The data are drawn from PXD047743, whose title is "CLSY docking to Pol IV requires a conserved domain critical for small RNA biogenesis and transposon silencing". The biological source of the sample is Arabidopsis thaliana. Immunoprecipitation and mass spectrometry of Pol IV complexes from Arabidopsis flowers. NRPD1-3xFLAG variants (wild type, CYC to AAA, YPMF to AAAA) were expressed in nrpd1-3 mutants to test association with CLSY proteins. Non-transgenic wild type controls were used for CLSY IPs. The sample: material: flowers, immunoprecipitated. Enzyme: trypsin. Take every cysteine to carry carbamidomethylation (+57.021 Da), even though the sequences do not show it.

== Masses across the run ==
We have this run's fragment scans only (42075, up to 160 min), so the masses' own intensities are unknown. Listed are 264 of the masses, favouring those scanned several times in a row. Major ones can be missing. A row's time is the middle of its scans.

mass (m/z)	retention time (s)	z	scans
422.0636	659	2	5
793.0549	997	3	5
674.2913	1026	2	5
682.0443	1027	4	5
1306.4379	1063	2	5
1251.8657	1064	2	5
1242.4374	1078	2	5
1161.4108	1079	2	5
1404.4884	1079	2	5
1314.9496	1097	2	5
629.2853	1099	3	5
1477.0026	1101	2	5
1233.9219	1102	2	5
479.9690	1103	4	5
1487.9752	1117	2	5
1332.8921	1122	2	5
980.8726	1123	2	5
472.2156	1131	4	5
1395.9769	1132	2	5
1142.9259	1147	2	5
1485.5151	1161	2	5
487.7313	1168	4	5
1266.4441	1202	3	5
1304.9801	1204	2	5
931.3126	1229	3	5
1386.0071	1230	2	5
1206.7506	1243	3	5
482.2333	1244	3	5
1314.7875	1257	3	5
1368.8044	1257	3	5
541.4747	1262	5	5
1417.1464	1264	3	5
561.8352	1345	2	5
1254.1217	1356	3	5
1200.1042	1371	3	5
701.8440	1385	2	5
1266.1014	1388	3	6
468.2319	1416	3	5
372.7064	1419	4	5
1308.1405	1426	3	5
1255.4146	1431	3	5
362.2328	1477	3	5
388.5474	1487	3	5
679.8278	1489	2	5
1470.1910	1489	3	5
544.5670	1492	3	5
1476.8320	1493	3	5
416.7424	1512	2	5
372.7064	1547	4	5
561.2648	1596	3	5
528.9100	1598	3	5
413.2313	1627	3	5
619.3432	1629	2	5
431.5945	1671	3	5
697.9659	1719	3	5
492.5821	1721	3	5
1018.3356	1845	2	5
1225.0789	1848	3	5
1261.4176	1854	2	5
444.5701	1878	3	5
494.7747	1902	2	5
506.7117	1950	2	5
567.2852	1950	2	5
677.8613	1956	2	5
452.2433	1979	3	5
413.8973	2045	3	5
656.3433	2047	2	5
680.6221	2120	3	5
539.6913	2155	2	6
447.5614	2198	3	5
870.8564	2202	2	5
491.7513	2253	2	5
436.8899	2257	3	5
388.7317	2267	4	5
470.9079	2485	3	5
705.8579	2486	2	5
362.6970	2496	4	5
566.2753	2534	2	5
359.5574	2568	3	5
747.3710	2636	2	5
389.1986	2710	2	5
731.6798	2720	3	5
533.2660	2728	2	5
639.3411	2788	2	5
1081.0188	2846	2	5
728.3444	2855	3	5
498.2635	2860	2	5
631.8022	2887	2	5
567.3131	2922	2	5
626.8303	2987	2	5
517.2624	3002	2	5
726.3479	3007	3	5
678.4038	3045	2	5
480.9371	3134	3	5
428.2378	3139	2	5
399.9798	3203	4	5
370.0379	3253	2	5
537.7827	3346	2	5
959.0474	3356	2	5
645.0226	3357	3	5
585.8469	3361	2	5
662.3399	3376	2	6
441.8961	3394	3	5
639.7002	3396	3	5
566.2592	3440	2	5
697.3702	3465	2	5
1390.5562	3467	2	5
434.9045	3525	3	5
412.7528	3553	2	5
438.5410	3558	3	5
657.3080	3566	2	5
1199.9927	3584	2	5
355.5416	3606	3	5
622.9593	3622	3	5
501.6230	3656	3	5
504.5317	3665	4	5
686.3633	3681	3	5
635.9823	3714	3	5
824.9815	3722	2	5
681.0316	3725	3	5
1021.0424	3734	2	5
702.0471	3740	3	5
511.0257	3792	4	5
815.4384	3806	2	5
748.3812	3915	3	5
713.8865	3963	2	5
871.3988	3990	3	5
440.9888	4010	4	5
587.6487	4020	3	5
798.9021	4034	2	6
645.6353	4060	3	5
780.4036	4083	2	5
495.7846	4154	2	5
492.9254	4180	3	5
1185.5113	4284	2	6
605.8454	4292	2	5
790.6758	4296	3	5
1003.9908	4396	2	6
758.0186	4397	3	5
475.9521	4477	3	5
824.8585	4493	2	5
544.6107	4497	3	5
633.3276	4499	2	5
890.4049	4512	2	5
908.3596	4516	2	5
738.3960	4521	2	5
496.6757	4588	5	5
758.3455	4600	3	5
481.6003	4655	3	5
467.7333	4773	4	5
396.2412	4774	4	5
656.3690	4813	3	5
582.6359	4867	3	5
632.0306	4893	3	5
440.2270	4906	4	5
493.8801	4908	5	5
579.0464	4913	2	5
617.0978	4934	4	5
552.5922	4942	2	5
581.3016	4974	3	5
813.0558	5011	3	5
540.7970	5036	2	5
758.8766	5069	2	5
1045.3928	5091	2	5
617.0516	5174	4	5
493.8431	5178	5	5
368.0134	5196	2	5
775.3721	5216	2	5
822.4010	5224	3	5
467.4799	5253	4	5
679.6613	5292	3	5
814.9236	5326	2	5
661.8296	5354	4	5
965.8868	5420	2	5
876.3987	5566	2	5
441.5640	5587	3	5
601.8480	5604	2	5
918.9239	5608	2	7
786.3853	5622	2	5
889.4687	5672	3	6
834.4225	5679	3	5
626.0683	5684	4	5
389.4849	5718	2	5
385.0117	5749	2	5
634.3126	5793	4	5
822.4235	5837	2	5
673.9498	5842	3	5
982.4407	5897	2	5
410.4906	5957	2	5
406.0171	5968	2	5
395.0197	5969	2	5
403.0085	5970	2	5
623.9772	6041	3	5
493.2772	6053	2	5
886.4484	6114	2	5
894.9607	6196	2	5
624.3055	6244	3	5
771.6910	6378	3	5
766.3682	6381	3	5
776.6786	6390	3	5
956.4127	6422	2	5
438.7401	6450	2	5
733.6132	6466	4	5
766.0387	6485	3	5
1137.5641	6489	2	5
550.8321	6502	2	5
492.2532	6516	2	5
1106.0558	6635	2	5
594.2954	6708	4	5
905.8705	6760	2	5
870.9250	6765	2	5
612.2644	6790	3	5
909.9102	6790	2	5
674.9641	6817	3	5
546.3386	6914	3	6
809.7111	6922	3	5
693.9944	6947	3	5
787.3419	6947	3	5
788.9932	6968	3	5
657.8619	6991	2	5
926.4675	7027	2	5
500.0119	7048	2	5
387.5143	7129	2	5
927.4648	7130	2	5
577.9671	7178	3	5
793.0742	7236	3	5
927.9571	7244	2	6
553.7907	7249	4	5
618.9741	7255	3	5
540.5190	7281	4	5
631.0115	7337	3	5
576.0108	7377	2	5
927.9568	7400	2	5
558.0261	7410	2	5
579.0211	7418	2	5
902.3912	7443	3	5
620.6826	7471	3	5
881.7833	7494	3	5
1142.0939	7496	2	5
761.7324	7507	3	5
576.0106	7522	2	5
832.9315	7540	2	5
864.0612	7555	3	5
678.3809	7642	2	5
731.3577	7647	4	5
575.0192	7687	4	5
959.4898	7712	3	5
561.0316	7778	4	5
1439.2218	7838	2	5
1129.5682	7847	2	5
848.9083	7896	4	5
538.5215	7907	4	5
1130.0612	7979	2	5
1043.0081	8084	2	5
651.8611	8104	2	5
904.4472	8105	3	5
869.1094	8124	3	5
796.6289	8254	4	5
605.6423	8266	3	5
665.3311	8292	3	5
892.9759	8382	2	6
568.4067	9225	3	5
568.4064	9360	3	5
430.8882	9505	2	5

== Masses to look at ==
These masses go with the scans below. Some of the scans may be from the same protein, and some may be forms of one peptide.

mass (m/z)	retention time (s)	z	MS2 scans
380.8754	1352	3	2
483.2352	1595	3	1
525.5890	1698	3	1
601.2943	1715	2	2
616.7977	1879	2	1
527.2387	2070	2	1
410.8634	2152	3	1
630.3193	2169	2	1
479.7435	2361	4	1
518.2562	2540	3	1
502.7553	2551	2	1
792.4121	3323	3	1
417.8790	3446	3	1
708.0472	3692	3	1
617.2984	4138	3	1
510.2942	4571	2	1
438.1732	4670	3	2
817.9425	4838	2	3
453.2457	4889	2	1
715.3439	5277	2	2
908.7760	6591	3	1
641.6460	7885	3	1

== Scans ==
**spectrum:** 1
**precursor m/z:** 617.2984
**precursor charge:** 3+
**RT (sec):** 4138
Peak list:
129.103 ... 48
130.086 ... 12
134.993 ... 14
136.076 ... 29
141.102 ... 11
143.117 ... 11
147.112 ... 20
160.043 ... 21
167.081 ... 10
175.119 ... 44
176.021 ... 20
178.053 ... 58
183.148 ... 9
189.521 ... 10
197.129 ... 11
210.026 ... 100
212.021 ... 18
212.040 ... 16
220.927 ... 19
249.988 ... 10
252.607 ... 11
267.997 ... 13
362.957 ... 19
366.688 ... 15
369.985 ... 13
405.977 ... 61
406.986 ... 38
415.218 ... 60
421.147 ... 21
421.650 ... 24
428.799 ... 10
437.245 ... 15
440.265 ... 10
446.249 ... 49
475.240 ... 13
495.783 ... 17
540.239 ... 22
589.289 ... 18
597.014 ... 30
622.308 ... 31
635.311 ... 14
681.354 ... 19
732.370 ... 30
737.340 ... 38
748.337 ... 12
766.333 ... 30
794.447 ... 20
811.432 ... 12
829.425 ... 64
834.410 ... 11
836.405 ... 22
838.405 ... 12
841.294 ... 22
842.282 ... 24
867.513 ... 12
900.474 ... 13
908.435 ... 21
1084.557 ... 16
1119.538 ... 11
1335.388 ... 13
Marked peaks:
175.119 → y1
366.688 → y6++
415.218 → y7++
540.239 → b5
635.311 → y5
732.370 → y6
748.337 → b7-H2O
766.333 → b7
829.425 → y7
900.474 → y8
1084.557 → y10
Potential peptides:
#1 HTATEPEPSAPPLEMSR: 0.90
Source protein: Uncharacterized protein (At1g11320, A0A654E8W4)
Probable co-eluting peptide: CENHNADVAVDFYHR, charge 3, m/z 616.27; its peaks: y3 475.240, y4 622.308, y5 737.340, y6 836.405, b7 841.294

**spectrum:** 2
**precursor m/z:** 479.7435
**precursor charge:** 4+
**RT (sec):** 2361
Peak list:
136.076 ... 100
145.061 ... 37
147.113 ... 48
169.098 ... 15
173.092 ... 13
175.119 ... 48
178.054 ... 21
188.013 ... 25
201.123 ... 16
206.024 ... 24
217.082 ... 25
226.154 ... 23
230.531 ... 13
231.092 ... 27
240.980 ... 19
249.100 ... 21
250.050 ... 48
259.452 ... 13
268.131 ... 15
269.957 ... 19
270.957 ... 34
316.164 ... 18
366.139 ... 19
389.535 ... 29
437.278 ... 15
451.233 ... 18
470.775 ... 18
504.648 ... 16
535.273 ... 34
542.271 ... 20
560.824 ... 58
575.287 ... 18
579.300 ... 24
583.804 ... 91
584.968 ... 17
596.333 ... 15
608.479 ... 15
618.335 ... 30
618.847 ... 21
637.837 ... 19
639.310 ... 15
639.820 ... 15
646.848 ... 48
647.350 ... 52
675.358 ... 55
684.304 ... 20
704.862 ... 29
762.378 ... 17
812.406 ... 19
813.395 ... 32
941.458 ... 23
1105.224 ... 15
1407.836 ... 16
Marked peaks: none made
Potential peptides: not identified

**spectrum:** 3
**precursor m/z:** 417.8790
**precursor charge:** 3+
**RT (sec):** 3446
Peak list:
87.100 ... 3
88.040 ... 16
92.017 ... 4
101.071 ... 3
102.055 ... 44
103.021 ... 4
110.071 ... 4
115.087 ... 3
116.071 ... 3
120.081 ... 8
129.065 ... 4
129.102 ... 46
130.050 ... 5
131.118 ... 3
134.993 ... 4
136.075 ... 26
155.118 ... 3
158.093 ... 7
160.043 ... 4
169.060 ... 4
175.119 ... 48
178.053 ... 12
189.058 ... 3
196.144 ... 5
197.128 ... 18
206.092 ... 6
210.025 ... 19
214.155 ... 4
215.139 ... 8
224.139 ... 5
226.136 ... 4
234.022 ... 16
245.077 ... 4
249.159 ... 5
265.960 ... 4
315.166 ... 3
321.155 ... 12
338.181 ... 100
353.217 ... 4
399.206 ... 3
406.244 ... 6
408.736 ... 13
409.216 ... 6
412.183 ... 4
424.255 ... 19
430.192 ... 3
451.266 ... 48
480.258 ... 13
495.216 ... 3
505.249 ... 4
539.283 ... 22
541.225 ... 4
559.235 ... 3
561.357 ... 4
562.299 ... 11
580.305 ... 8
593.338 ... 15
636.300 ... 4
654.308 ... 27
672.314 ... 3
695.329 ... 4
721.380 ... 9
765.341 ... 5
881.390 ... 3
Marked peaks:
88.040 → Imm-D
102.055 → a1
136.075 → Imm-Y
158.093 → y1-NH3
175.119 → y1
215.139 → a2
226.136 → y3++
245.077 → internal DE
315.166 → internal KAD
321.155 → y2-NH3
338.181 → y2
353.217 → b3-H2O
424.255 → b4-H2O
430.192 → internal KADD
451.266 → y3
505.249 → y8++
539.283 → b5-H2O
562.299 → y4-H2O
580.305 → y4
654.308 → b6-H2O
672.314 → b6
695.329 → y5
881.390 → y7
Potential peptides:
#1 ELKADDELYR: 0.99
Source protein: Peroxisomal membrane protein 11E (PEX11E, Q84JW1)

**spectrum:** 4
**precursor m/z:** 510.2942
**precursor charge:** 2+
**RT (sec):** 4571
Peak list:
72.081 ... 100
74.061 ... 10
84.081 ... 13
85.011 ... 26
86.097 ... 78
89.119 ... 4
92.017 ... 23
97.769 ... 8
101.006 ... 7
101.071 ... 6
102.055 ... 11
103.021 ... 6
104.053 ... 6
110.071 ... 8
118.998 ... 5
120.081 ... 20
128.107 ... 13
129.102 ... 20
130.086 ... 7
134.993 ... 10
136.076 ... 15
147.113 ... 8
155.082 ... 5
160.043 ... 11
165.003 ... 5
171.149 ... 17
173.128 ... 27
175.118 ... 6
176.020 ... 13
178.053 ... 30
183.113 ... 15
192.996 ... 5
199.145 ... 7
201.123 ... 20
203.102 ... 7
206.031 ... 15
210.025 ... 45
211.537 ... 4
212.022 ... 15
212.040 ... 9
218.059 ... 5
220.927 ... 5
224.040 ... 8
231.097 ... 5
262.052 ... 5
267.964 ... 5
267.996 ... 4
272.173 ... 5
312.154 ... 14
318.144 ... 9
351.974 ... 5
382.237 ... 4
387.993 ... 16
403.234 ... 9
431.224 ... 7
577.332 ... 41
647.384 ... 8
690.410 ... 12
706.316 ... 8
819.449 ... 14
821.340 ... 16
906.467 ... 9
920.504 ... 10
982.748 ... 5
Marked peaks:
72.081 → Imm-V
74.061 → Imm-T
84.081 → Imm-K-NH3
86.097 → Imm-L/I
102.055 → Imm-E
129.102 → y1-H2O
130.086 → y1-NH3
136.076 → Imm-Y
147.113 → y1
155.082 → internal PG
173.128 → a2
183.113 → b2-H2O
201.123 → b2
203.102 → internal TE-CO
231.097 → internal TE
312.154 → b3-H2O
318.144 → internal PGY
431.224 → internal LPGY
577.332 → y5
690.410 → y6
819.449 → y7
920.504 → y8
Potential peptides:
#1 VTELPGYIK: 0.85
Source protein: AT4g30010/F6G3_40 (At4g30010, Q9SZV4)

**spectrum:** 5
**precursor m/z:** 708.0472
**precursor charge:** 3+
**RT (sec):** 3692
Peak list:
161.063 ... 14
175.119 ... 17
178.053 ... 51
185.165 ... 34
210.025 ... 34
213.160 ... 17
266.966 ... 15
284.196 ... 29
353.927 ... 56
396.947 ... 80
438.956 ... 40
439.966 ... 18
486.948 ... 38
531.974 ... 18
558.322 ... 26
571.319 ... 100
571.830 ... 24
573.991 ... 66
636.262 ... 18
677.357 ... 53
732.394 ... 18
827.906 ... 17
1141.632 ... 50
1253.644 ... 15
Marked peaks:
175.119 → y1
185.165 → a2
213.160 → b2
284.196 → b3
571.319 → y11++
677.357 → y13++
1141.632 → y11
Potential peptides:
#1 LVAAIDGQPDPGGPTVKDSKR with an M+1 precursor: 0.60
#2 LVAAIDGQ(+0.98)PDPGGPTVKDSKR: 0.30
Source protein: UPF0603 protein At1g54780, chloroplastic (At1g54780, Q9ZVL6)

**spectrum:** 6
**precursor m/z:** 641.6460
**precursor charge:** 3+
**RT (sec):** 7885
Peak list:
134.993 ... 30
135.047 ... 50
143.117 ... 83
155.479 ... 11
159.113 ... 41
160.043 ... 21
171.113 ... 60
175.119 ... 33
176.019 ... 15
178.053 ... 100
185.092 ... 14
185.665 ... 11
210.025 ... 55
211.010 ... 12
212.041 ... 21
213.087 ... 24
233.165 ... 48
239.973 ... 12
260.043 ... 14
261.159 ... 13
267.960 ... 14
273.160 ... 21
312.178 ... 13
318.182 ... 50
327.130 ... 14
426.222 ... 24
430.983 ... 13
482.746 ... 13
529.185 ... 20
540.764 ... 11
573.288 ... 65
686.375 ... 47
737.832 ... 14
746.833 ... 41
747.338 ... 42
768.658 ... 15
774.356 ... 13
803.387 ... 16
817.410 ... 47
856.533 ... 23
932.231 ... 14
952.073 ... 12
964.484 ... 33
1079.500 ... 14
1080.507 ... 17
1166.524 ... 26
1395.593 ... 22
Marked peaks:
143.117 → a2
171.113 → b2
175.119 → y1
185.092 → internal PD-CO
213.087 → internal PD
233.165 → internal FL-CO
261.159 → internal FL
312.178 → y2
318.182 → b3
327.130 → internal PDN
426.222 → y3
482.746 → y7++
529.185 → internal PDNSD
573.288 → y4
686.375 → y5
737.832 → y12-H2O++
746.833 → y12++
747.338 → y12++ 13C
803.387 → y13++
817.410 → y6
964.484 → y7
1079.500 → y8
1080.507 → y8 13C
1166.524 → y9
1395.593 → y11
Potential peptides:
#1 AVFLPDNSDFMIFNHR: 0.99
Source protein: Membrane magnesium transporter (At5g03345, Q2HIM5)

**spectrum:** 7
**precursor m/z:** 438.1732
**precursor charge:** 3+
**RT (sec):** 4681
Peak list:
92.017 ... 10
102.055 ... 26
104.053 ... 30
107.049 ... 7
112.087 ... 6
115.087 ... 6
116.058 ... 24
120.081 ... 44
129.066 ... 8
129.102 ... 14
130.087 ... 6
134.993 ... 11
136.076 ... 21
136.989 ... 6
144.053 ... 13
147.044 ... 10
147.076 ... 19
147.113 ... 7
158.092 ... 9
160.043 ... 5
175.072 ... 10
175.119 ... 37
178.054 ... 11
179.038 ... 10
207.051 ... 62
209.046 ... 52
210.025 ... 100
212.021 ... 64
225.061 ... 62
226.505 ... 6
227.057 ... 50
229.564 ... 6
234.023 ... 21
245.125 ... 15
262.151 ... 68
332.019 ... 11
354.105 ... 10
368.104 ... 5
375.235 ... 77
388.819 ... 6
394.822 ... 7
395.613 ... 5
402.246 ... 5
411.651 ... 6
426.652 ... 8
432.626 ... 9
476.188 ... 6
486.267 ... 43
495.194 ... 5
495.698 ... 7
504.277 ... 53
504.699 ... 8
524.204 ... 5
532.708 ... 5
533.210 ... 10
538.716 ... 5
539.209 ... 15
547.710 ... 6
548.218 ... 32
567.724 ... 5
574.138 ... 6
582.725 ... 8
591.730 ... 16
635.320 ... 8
Marked peaks: none made
Potential peptides: no peptide assigned

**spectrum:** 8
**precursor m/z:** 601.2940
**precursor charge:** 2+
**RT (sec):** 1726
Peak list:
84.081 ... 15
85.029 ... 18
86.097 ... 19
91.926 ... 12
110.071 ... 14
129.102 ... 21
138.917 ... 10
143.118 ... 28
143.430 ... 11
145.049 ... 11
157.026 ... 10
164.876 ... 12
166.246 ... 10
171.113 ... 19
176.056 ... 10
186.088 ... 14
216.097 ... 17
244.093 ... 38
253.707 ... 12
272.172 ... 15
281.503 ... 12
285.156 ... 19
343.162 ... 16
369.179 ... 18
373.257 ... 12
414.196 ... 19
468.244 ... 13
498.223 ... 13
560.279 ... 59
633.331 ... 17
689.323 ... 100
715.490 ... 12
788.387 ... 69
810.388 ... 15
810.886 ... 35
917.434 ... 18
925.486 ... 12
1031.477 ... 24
Marked peaks:
143.118 → a2
171.113 → b2
186.088 → internal AN
216.097 → internal NE-CO
244.093 → internal NE
272.172 → y2
285.156 → b3
343.162 → internal NEV
414.196 → b4
560.279 → y5
689.323 → y6
788.387 → y7
917.434 → y8
1031.477 → y9
Potential peptides:
#1 VANEVESSNPR: 0.99
Source protein: Callose synthase 3 (CALS3, Q9LXT9)

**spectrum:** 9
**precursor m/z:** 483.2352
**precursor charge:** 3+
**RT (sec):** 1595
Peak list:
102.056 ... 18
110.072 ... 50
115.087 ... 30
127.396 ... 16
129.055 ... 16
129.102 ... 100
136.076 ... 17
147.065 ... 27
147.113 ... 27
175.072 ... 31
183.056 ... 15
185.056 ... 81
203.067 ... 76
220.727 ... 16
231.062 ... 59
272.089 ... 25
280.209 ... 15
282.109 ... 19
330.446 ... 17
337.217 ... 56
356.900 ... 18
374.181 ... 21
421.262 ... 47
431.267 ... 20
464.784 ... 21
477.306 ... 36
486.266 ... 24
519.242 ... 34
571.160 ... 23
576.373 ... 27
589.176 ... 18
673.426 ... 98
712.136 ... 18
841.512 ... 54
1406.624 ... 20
Marked peaks:
129.102 → y1-H2O
147.113 → y1
175.072 → internal SS
203.067 → a2
231.062 → b2
337.217 → y6++
421.262 → y8++
477.306 → y4
576.373 → y5
589.176 → b6-H2O
673.426 → y6
841.512 → y8
Potential peptides:
#1 DDSSDSPAPVTTKK: 0.99
Source protein: H/ACA ribonucleoprotein complex subunit 4 (CBF5, Q9LD90)

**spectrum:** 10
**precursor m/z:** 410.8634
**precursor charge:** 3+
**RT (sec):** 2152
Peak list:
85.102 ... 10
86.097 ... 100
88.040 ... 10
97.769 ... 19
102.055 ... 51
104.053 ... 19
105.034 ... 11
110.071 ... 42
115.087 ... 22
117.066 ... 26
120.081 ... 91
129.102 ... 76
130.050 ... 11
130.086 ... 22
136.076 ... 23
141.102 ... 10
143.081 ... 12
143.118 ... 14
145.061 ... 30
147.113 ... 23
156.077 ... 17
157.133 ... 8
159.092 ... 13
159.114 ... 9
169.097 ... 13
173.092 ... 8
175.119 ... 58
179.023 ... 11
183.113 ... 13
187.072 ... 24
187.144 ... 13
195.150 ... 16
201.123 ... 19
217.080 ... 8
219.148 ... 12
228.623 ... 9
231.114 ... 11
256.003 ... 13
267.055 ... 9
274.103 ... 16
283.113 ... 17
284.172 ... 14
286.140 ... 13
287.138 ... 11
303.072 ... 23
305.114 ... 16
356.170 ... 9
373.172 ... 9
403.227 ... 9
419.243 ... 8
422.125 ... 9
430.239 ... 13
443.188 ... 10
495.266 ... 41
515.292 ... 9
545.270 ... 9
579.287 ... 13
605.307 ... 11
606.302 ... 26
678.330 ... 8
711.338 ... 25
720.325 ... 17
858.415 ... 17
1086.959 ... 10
Marked peaks:
102.055 → Imm-E
110.071 → Imm-H
117.066 → a2
120.081 → Imm-F
129.102 → y1-H2O
130.086 → y1-NH3
145.061 → b2
147.113 → y1
274.103 → b3
284.172 → y2
286.140 → internal GEV
356.170 → y6++
373.172 → b4
495.266 → y4
606.302 → y5-H2O
711.338 → y6
858.415 → y7
Potential peptides:
#1 SGEVFSEPNHK: 0.99
Source protein: Hydroxyproline O-galactosyltransferase HPGT1 (HPTG1, Q94F27)

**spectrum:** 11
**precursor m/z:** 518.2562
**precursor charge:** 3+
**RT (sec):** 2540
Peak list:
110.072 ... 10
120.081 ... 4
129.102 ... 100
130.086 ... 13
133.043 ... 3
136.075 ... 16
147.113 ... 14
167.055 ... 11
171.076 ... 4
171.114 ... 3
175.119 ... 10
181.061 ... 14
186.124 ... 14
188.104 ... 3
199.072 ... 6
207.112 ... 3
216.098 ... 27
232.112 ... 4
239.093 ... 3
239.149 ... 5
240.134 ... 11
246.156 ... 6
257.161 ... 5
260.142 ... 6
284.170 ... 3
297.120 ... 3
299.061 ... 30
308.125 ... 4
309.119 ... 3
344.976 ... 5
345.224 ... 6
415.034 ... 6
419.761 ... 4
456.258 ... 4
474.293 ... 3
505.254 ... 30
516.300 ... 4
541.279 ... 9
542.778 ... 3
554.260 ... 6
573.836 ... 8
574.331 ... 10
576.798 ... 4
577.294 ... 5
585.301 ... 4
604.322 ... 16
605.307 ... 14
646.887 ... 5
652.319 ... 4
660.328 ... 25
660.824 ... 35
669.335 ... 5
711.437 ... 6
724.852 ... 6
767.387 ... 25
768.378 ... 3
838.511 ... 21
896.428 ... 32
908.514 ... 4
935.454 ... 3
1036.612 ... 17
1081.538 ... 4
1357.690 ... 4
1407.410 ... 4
Marked peaks:
133.043 → Imm-C(cam)
136.075 → Imm-Y
171.114 → internal VA
175.119 → y1
186.124 → internal GK
188.104 → a2
199.072 → b2-NH3
216.098 → b2
246.156 → y2
257.161 → internal AGK
345.224 → y3
505.254 → y4
541.279 → y9++
576.798 → y10++
577.294 → y10++ 13C
604.322 → y5
605.307 → y11++
660.328 → y12-H2O++
660.824 → y12-NH3++
669.335 → y12++
724.852 → y13-NH3++
767.387 → y6
896.428 → y7
1081.538 → y9
Potential peptides:
#1 SQQGAGKEYVCVAR: 0.99
Source protein: H/ACA ribonucleoprotein complex subunit 4 (CBF5, Q9LD90)

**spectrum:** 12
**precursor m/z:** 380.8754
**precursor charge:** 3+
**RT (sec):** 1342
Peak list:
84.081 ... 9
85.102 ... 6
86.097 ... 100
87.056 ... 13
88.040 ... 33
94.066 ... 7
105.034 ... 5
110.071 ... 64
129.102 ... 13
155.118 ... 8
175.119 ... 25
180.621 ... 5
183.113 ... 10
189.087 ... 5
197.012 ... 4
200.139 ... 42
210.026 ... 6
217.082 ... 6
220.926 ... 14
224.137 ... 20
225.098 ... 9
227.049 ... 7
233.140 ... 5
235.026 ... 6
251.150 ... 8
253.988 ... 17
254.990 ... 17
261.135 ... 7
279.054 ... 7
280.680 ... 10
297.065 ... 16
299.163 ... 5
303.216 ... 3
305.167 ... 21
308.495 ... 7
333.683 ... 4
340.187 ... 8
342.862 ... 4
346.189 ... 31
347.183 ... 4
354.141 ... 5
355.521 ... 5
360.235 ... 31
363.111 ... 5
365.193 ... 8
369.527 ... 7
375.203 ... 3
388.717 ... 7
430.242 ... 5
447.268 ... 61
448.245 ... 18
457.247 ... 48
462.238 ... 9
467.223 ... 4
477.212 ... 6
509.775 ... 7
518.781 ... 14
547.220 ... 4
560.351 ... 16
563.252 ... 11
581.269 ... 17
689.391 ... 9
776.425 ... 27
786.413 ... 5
Marked peaks: none made
Potential peptides: unidentified

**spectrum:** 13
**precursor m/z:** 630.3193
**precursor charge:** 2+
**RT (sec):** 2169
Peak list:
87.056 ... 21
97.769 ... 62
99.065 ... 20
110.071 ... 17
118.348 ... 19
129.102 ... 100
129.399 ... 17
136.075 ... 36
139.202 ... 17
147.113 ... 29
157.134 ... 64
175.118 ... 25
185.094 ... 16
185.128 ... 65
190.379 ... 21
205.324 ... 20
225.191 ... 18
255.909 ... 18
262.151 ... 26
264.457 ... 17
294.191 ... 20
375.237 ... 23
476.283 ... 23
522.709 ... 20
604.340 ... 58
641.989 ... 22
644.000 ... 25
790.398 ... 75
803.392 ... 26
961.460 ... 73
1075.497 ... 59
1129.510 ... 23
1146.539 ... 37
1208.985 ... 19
Marked peaks:
87.056 → Imm-N
157.134 → a2
175.118 → y1
185.128 → b2
262.151 → y2
375.237 → y3
476.283 → y4
604.340 → y5
790.398 → y7
961.460 → y9
1075.497 → y10
1129.510 → y11-NH3
1146.539 → y11
Potential peptides:
#1 IANGNGEQTLSR: 0.99
Source protein: Callose synthase 3 (CALS3, Q9LXT9) (or a close relative)

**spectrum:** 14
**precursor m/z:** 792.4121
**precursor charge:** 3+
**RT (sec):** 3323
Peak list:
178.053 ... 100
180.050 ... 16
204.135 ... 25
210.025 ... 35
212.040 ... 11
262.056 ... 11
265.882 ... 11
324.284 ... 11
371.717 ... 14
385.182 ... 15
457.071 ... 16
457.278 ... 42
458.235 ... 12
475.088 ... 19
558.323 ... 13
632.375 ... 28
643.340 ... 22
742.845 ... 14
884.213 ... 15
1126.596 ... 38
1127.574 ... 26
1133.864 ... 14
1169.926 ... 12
Marked peaks: none made
Potential peptides: unknown

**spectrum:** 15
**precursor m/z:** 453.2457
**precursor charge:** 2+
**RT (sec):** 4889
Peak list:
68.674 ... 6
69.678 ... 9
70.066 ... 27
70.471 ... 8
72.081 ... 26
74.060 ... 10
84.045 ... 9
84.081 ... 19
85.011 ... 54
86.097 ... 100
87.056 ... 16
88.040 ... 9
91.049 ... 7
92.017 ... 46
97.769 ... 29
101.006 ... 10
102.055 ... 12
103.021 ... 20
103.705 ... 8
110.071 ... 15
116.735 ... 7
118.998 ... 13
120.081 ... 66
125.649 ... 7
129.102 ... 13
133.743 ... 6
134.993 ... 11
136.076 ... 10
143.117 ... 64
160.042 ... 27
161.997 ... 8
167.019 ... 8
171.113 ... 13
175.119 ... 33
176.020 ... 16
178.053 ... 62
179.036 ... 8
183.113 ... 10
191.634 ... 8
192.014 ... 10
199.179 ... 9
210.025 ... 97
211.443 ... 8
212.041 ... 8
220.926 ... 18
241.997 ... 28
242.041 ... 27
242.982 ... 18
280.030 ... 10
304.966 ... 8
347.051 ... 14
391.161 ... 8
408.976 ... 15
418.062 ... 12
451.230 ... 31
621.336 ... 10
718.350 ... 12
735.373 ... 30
Marked peaks:
84.045 → Imm-E-H2O
86.097 → Imm-L/I
87.056 → Imm-N
102.055 → Imm-E
120.081 → Imm-F
143.117 → a2
171.113 → b2
175.119 → y1
451.230 → y3
621.336 → y5
718.350 → y6-NH3
735.373 → y6
Potential peptides:
#1 GLNGIFER: 0.90
Source protein: At1g80930/F23A5_23 (At1g80930, Q9SAG7)

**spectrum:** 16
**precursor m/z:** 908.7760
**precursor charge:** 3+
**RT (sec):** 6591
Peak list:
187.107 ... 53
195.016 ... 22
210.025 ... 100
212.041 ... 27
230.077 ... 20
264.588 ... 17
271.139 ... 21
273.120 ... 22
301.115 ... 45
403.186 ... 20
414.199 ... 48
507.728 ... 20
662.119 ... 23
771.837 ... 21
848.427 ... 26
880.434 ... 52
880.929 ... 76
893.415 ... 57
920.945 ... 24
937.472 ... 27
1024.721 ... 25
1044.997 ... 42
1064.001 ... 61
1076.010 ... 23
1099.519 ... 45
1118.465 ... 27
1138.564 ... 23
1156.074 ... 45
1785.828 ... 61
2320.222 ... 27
Marked peaks:
230.077 → b3
271.139 → internal AGAA
273.120 → a4
301.115 → b4
414.199 → b5
893.415 → y17++
1064.001 → y22++
1099.519 → y23++
1118.465 → y11
1785.828 → y17
Potential peptides:
#1 GGDAIIAGAAAAPEEIKADAENGEAGEAR: 0.90
Source protein: H/ACA ribonucleoprotein complex subunit 4 (CBF5, Q9LD90)

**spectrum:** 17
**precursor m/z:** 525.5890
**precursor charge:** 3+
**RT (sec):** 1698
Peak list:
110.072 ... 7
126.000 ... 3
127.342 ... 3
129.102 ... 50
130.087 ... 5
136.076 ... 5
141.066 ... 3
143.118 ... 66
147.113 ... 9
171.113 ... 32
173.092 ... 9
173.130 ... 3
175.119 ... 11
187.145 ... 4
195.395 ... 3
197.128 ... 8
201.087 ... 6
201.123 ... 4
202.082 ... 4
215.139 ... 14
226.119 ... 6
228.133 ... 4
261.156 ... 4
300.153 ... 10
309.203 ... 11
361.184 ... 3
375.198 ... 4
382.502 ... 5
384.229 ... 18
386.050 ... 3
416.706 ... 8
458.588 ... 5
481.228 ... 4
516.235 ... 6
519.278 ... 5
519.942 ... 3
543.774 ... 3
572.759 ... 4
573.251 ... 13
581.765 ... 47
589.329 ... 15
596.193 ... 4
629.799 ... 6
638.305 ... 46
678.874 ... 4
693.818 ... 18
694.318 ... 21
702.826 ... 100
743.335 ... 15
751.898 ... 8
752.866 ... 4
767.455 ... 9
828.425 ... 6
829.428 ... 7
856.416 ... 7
Marked peaks:
143.118 → a2
171.113 → b2
175.119 → y1
202.082 → internal NS
228.133 → internal LN
300.153 → b3
361.184 → y3
416.706 → y7++
481.228 → y8++
516.235 → y9-NH3++
572.759 → y10-H2O++
573.251 → y10-NH3++
581.765 → y10++
629.799 → y11-NH3++
638.305 → y11++
693.818 → y12-H2O++
694.318 → y12-NH3++
702.826 → y12++
Potential peptides:
#1 AVELNSENNSRGER: 0.99
Source protein: Callose synthase 3 (CALS3, Q9LXT9)

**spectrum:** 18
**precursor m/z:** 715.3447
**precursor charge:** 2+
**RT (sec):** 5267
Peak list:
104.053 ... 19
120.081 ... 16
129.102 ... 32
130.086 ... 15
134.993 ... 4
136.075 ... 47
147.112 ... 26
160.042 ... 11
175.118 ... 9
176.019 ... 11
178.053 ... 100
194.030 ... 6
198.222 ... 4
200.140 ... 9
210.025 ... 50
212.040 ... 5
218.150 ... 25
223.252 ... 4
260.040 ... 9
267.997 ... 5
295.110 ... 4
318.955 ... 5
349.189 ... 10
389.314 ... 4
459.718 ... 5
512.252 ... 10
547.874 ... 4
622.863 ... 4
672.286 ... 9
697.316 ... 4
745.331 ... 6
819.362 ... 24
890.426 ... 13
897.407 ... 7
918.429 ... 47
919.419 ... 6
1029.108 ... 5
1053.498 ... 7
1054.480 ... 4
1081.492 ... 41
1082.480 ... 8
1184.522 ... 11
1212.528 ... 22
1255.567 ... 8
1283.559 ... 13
Marked peaks:
104.053 → Imm-M
120.081 → Imm-F
129.102 → y1-H2O
130.086 → y1-NH3
136.075 → Imm-Y
147.112 → y1
200.140 → y2-H2O
218.150 → y2
295.110 → internal YM
349.189 → y3
459.718 → b8++
512.252 → y4
672.286 → b6
819.362 → b7
918.429 → b8
1053.498 → a9
1081.492 → b9
1212.528 → b10
1255.567 → a11
1283.559 → b11
Potential peptides:
#1 (+42.01)-ASGREEFVYMAK: 0.99
Source protein: 14-3-3-like protein GF14 omega (GRF2, Q01525)

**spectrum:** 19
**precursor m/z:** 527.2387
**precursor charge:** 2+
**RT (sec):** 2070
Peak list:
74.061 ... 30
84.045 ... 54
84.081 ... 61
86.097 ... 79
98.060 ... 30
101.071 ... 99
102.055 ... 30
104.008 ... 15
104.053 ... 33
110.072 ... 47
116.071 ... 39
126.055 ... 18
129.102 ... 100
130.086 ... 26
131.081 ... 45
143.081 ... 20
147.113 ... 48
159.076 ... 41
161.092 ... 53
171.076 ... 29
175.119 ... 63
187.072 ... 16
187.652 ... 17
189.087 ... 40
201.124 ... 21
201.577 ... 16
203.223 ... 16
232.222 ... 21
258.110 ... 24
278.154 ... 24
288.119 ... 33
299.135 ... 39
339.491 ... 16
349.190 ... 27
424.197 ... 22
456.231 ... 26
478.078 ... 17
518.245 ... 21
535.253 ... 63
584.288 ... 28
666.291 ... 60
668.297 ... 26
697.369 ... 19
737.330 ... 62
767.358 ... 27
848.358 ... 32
Marked peaks:
74.061 → Imm-T
84.045 → Imm-E-H2O
84.081 → Imm-K-NH3
101.071 → Imm-Q
102.055 → Imm-E
104.053 → Imm-M
129.102 → y1-H2O
130.086 → y1-NH3
147.113 → y1
161.092 → a2
171.076 → b2-H2O
189.087 → b2
258.110 → internal GEA
278.154 → y2
299.135 → b3-H2O
349.190 → y3
424.197 → y8-H2O++
535.253 → y5
666.291 → y6
737.330 → y7
848.358 → y8-NH3
Potential peptides:
#1 STQAMGEAMK: 0.99
Source protein: Vacuolar protein sorting-associated protein 2 homolog 1 (VPS2.1, Q9SKI2)

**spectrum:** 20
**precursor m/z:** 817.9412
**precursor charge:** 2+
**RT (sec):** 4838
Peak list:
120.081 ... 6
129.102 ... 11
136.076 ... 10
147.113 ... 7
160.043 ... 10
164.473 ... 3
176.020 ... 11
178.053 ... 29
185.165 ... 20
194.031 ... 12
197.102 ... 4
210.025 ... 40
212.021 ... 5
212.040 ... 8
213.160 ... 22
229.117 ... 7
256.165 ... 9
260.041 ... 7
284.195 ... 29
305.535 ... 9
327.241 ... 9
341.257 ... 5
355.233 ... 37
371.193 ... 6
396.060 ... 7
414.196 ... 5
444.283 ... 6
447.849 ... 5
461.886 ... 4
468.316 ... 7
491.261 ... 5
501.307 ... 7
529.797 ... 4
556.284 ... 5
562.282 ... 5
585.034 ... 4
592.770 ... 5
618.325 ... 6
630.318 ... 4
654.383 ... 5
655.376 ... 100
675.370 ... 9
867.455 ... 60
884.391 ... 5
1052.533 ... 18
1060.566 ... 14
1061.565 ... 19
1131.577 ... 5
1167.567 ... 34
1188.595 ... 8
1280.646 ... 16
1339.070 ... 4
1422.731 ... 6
Marked peaks:
129.102 → y1-H2O
147.113 → y1
185.165 → a2
213.160 → b2
229.117 → internal ID
256.165 → internal AAI
284.195 → b3
327.241 → a4
355.233 → b4
371.193 → internal AAID
414.196 → internal IDGQ
444.283 → y4
468.316 → b5
501.307 → y5
655.376 → y7
867.455 → y9
1052.533 → y11
1167.567 → y12
1280.646 → y13
1422.731 → y15
Potential peptides:
#1 LVAAIDGQPDPGGPTVK: 0.99
Source protein: UPF0603 protein At1g54780, chloroplastic (At1g54780, Q9ZVL6)

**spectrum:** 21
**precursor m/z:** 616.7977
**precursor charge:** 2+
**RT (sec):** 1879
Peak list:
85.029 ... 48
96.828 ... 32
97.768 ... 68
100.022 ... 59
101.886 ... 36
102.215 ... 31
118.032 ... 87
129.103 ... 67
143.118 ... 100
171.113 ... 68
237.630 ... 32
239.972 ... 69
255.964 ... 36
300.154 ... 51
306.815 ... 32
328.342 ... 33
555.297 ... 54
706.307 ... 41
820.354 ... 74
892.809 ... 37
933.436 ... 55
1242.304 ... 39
Marked peaks:
143.118 → a2
171.113 → b2
300.154 → b3
706.307 → y6
820.354 → y7
933.436 → y8
Potential peptides:
#1 AVELNSENNSR: 0.90
Source protein: Callose synthase 3 (CALS3, Q9LXT9)

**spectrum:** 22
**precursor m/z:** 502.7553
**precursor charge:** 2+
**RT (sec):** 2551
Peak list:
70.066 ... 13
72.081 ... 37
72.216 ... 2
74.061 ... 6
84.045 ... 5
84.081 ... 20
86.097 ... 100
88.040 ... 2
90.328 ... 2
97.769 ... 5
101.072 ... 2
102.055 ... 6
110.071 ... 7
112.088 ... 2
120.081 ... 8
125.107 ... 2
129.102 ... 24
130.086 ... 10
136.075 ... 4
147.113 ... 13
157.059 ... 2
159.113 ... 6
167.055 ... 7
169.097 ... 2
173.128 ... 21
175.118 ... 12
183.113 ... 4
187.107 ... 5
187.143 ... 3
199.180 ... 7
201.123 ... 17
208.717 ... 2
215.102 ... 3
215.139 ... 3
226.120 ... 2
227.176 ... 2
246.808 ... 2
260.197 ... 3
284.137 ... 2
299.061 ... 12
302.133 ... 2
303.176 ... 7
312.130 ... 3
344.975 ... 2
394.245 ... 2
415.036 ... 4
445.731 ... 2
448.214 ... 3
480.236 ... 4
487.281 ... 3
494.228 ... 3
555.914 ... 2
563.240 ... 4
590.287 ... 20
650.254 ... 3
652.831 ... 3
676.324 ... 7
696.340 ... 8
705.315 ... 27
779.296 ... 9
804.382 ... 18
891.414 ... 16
Marked peaks:
72.081 → Imm-V
84.045 → Imm-E-H2O
86.097 → Imm-L/I
88.040 → Imm-D
101.072 → Imm-Q
102.055 → Imm-E
112.088 → Imm-R-NH3
159.113 → internal SV-CO
169.097 → internal SV-H2O
173.128 → a2
175.118 → y1
183.113 → b2-H2O
187.107 → internal SV
201.123 → b2
215.102 → internal VD
302.133 → internal SVD
303.176 → y2
590.287 → y5
705.315 → y6
804.382 → y7
891.414 → y8
Potential peptides:
#1 LSVDSAEQR: 0.99
Source protein: O-fucosyltransferase 27 (OFUT27, Q8GZ81)

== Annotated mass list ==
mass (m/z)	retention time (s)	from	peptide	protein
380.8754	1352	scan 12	unlabelled	-
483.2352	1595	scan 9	DDSSDSPAPVTTKK	CBF5
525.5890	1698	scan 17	AVELNSENNSRGER	CALS3
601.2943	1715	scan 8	VANEVESSNPR	CALS3
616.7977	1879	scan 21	AVELNSENNSR	CALS3
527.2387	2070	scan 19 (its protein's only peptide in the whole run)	STQAMGEAMK	VPS2.1 (rests on one peptide)
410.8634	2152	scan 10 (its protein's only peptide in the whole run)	SGEVFSEPNHK	HPTG1 (rests on one peptide)
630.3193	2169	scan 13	IANGNGEQTLSR	CALS3 (or a close relative)
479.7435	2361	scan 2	unlabelled	-
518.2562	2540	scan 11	SQQGAGKEYVCVAR	CBF5
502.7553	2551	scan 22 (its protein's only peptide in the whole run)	LSVDSAEQR	OFUT27 (rests on one peptide)
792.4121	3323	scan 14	unlabelled	-
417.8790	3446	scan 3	ELKADDELYR	PEX11E
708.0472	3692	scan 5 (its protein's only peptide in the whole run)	LVAAIDGQPDPGGPTVKDSKR with an M+1 precursor (uncertain)	At1g54780 (rests on one peptide)
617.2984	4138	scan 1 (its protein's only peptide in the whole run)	HTATEPEPSAPPLEMSR	Uncharacterized protein (A0A654E8W4) (rests on one peptide)
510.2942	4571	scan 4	VTELPGYIK	AT4g30010/F6G3_40 (Q9SZV4)
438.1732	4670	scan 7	unlabelled	-
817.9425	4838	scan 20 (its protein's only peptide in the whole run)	LVAAIDGQPDPGGPTVK	At1g54780 (rests on one peptide)
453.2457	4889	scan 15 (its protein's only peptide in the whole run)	GLNGIFER	At1g80930/F23A5_23 (Q9SAG7) (rests on one peptide)
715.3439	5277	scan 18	(+42.01)-ASGREEFVYMAK	GRF2
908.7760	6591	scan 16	GGDAIIAGAAAAPEEIKADAENGEAGEAR	CBF5
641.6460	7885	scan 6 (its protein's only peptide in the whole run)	AVFLPDNSDFMIFNHR	At5g03345 (rests on one peptide)

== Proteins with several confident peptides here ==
- Scans 5 and 20: 2 peptides of UPF0603 protein At1g54780, chloroplastic (At1g54780, Q9ZVL6). These scans cover residues 222-242 of its 285 residues.
- Scans 8, 13, 17 and 21: 4 peptides of Callose synthase 3 (CALS3, Q9LXT9). These scans cover residues 51-61, 1200-1213 and 1488-1499 of its 1955 residues. 1 of the peptides could also come from a close relative.
- Scans 9, 11 and 16: 3 peptides of H/ACA ribonucleoprotein complex subunit 4 (CBF5, Q9LD90). These scans cover residues 136-149, 412-440 and 445-458 of its 565 residues.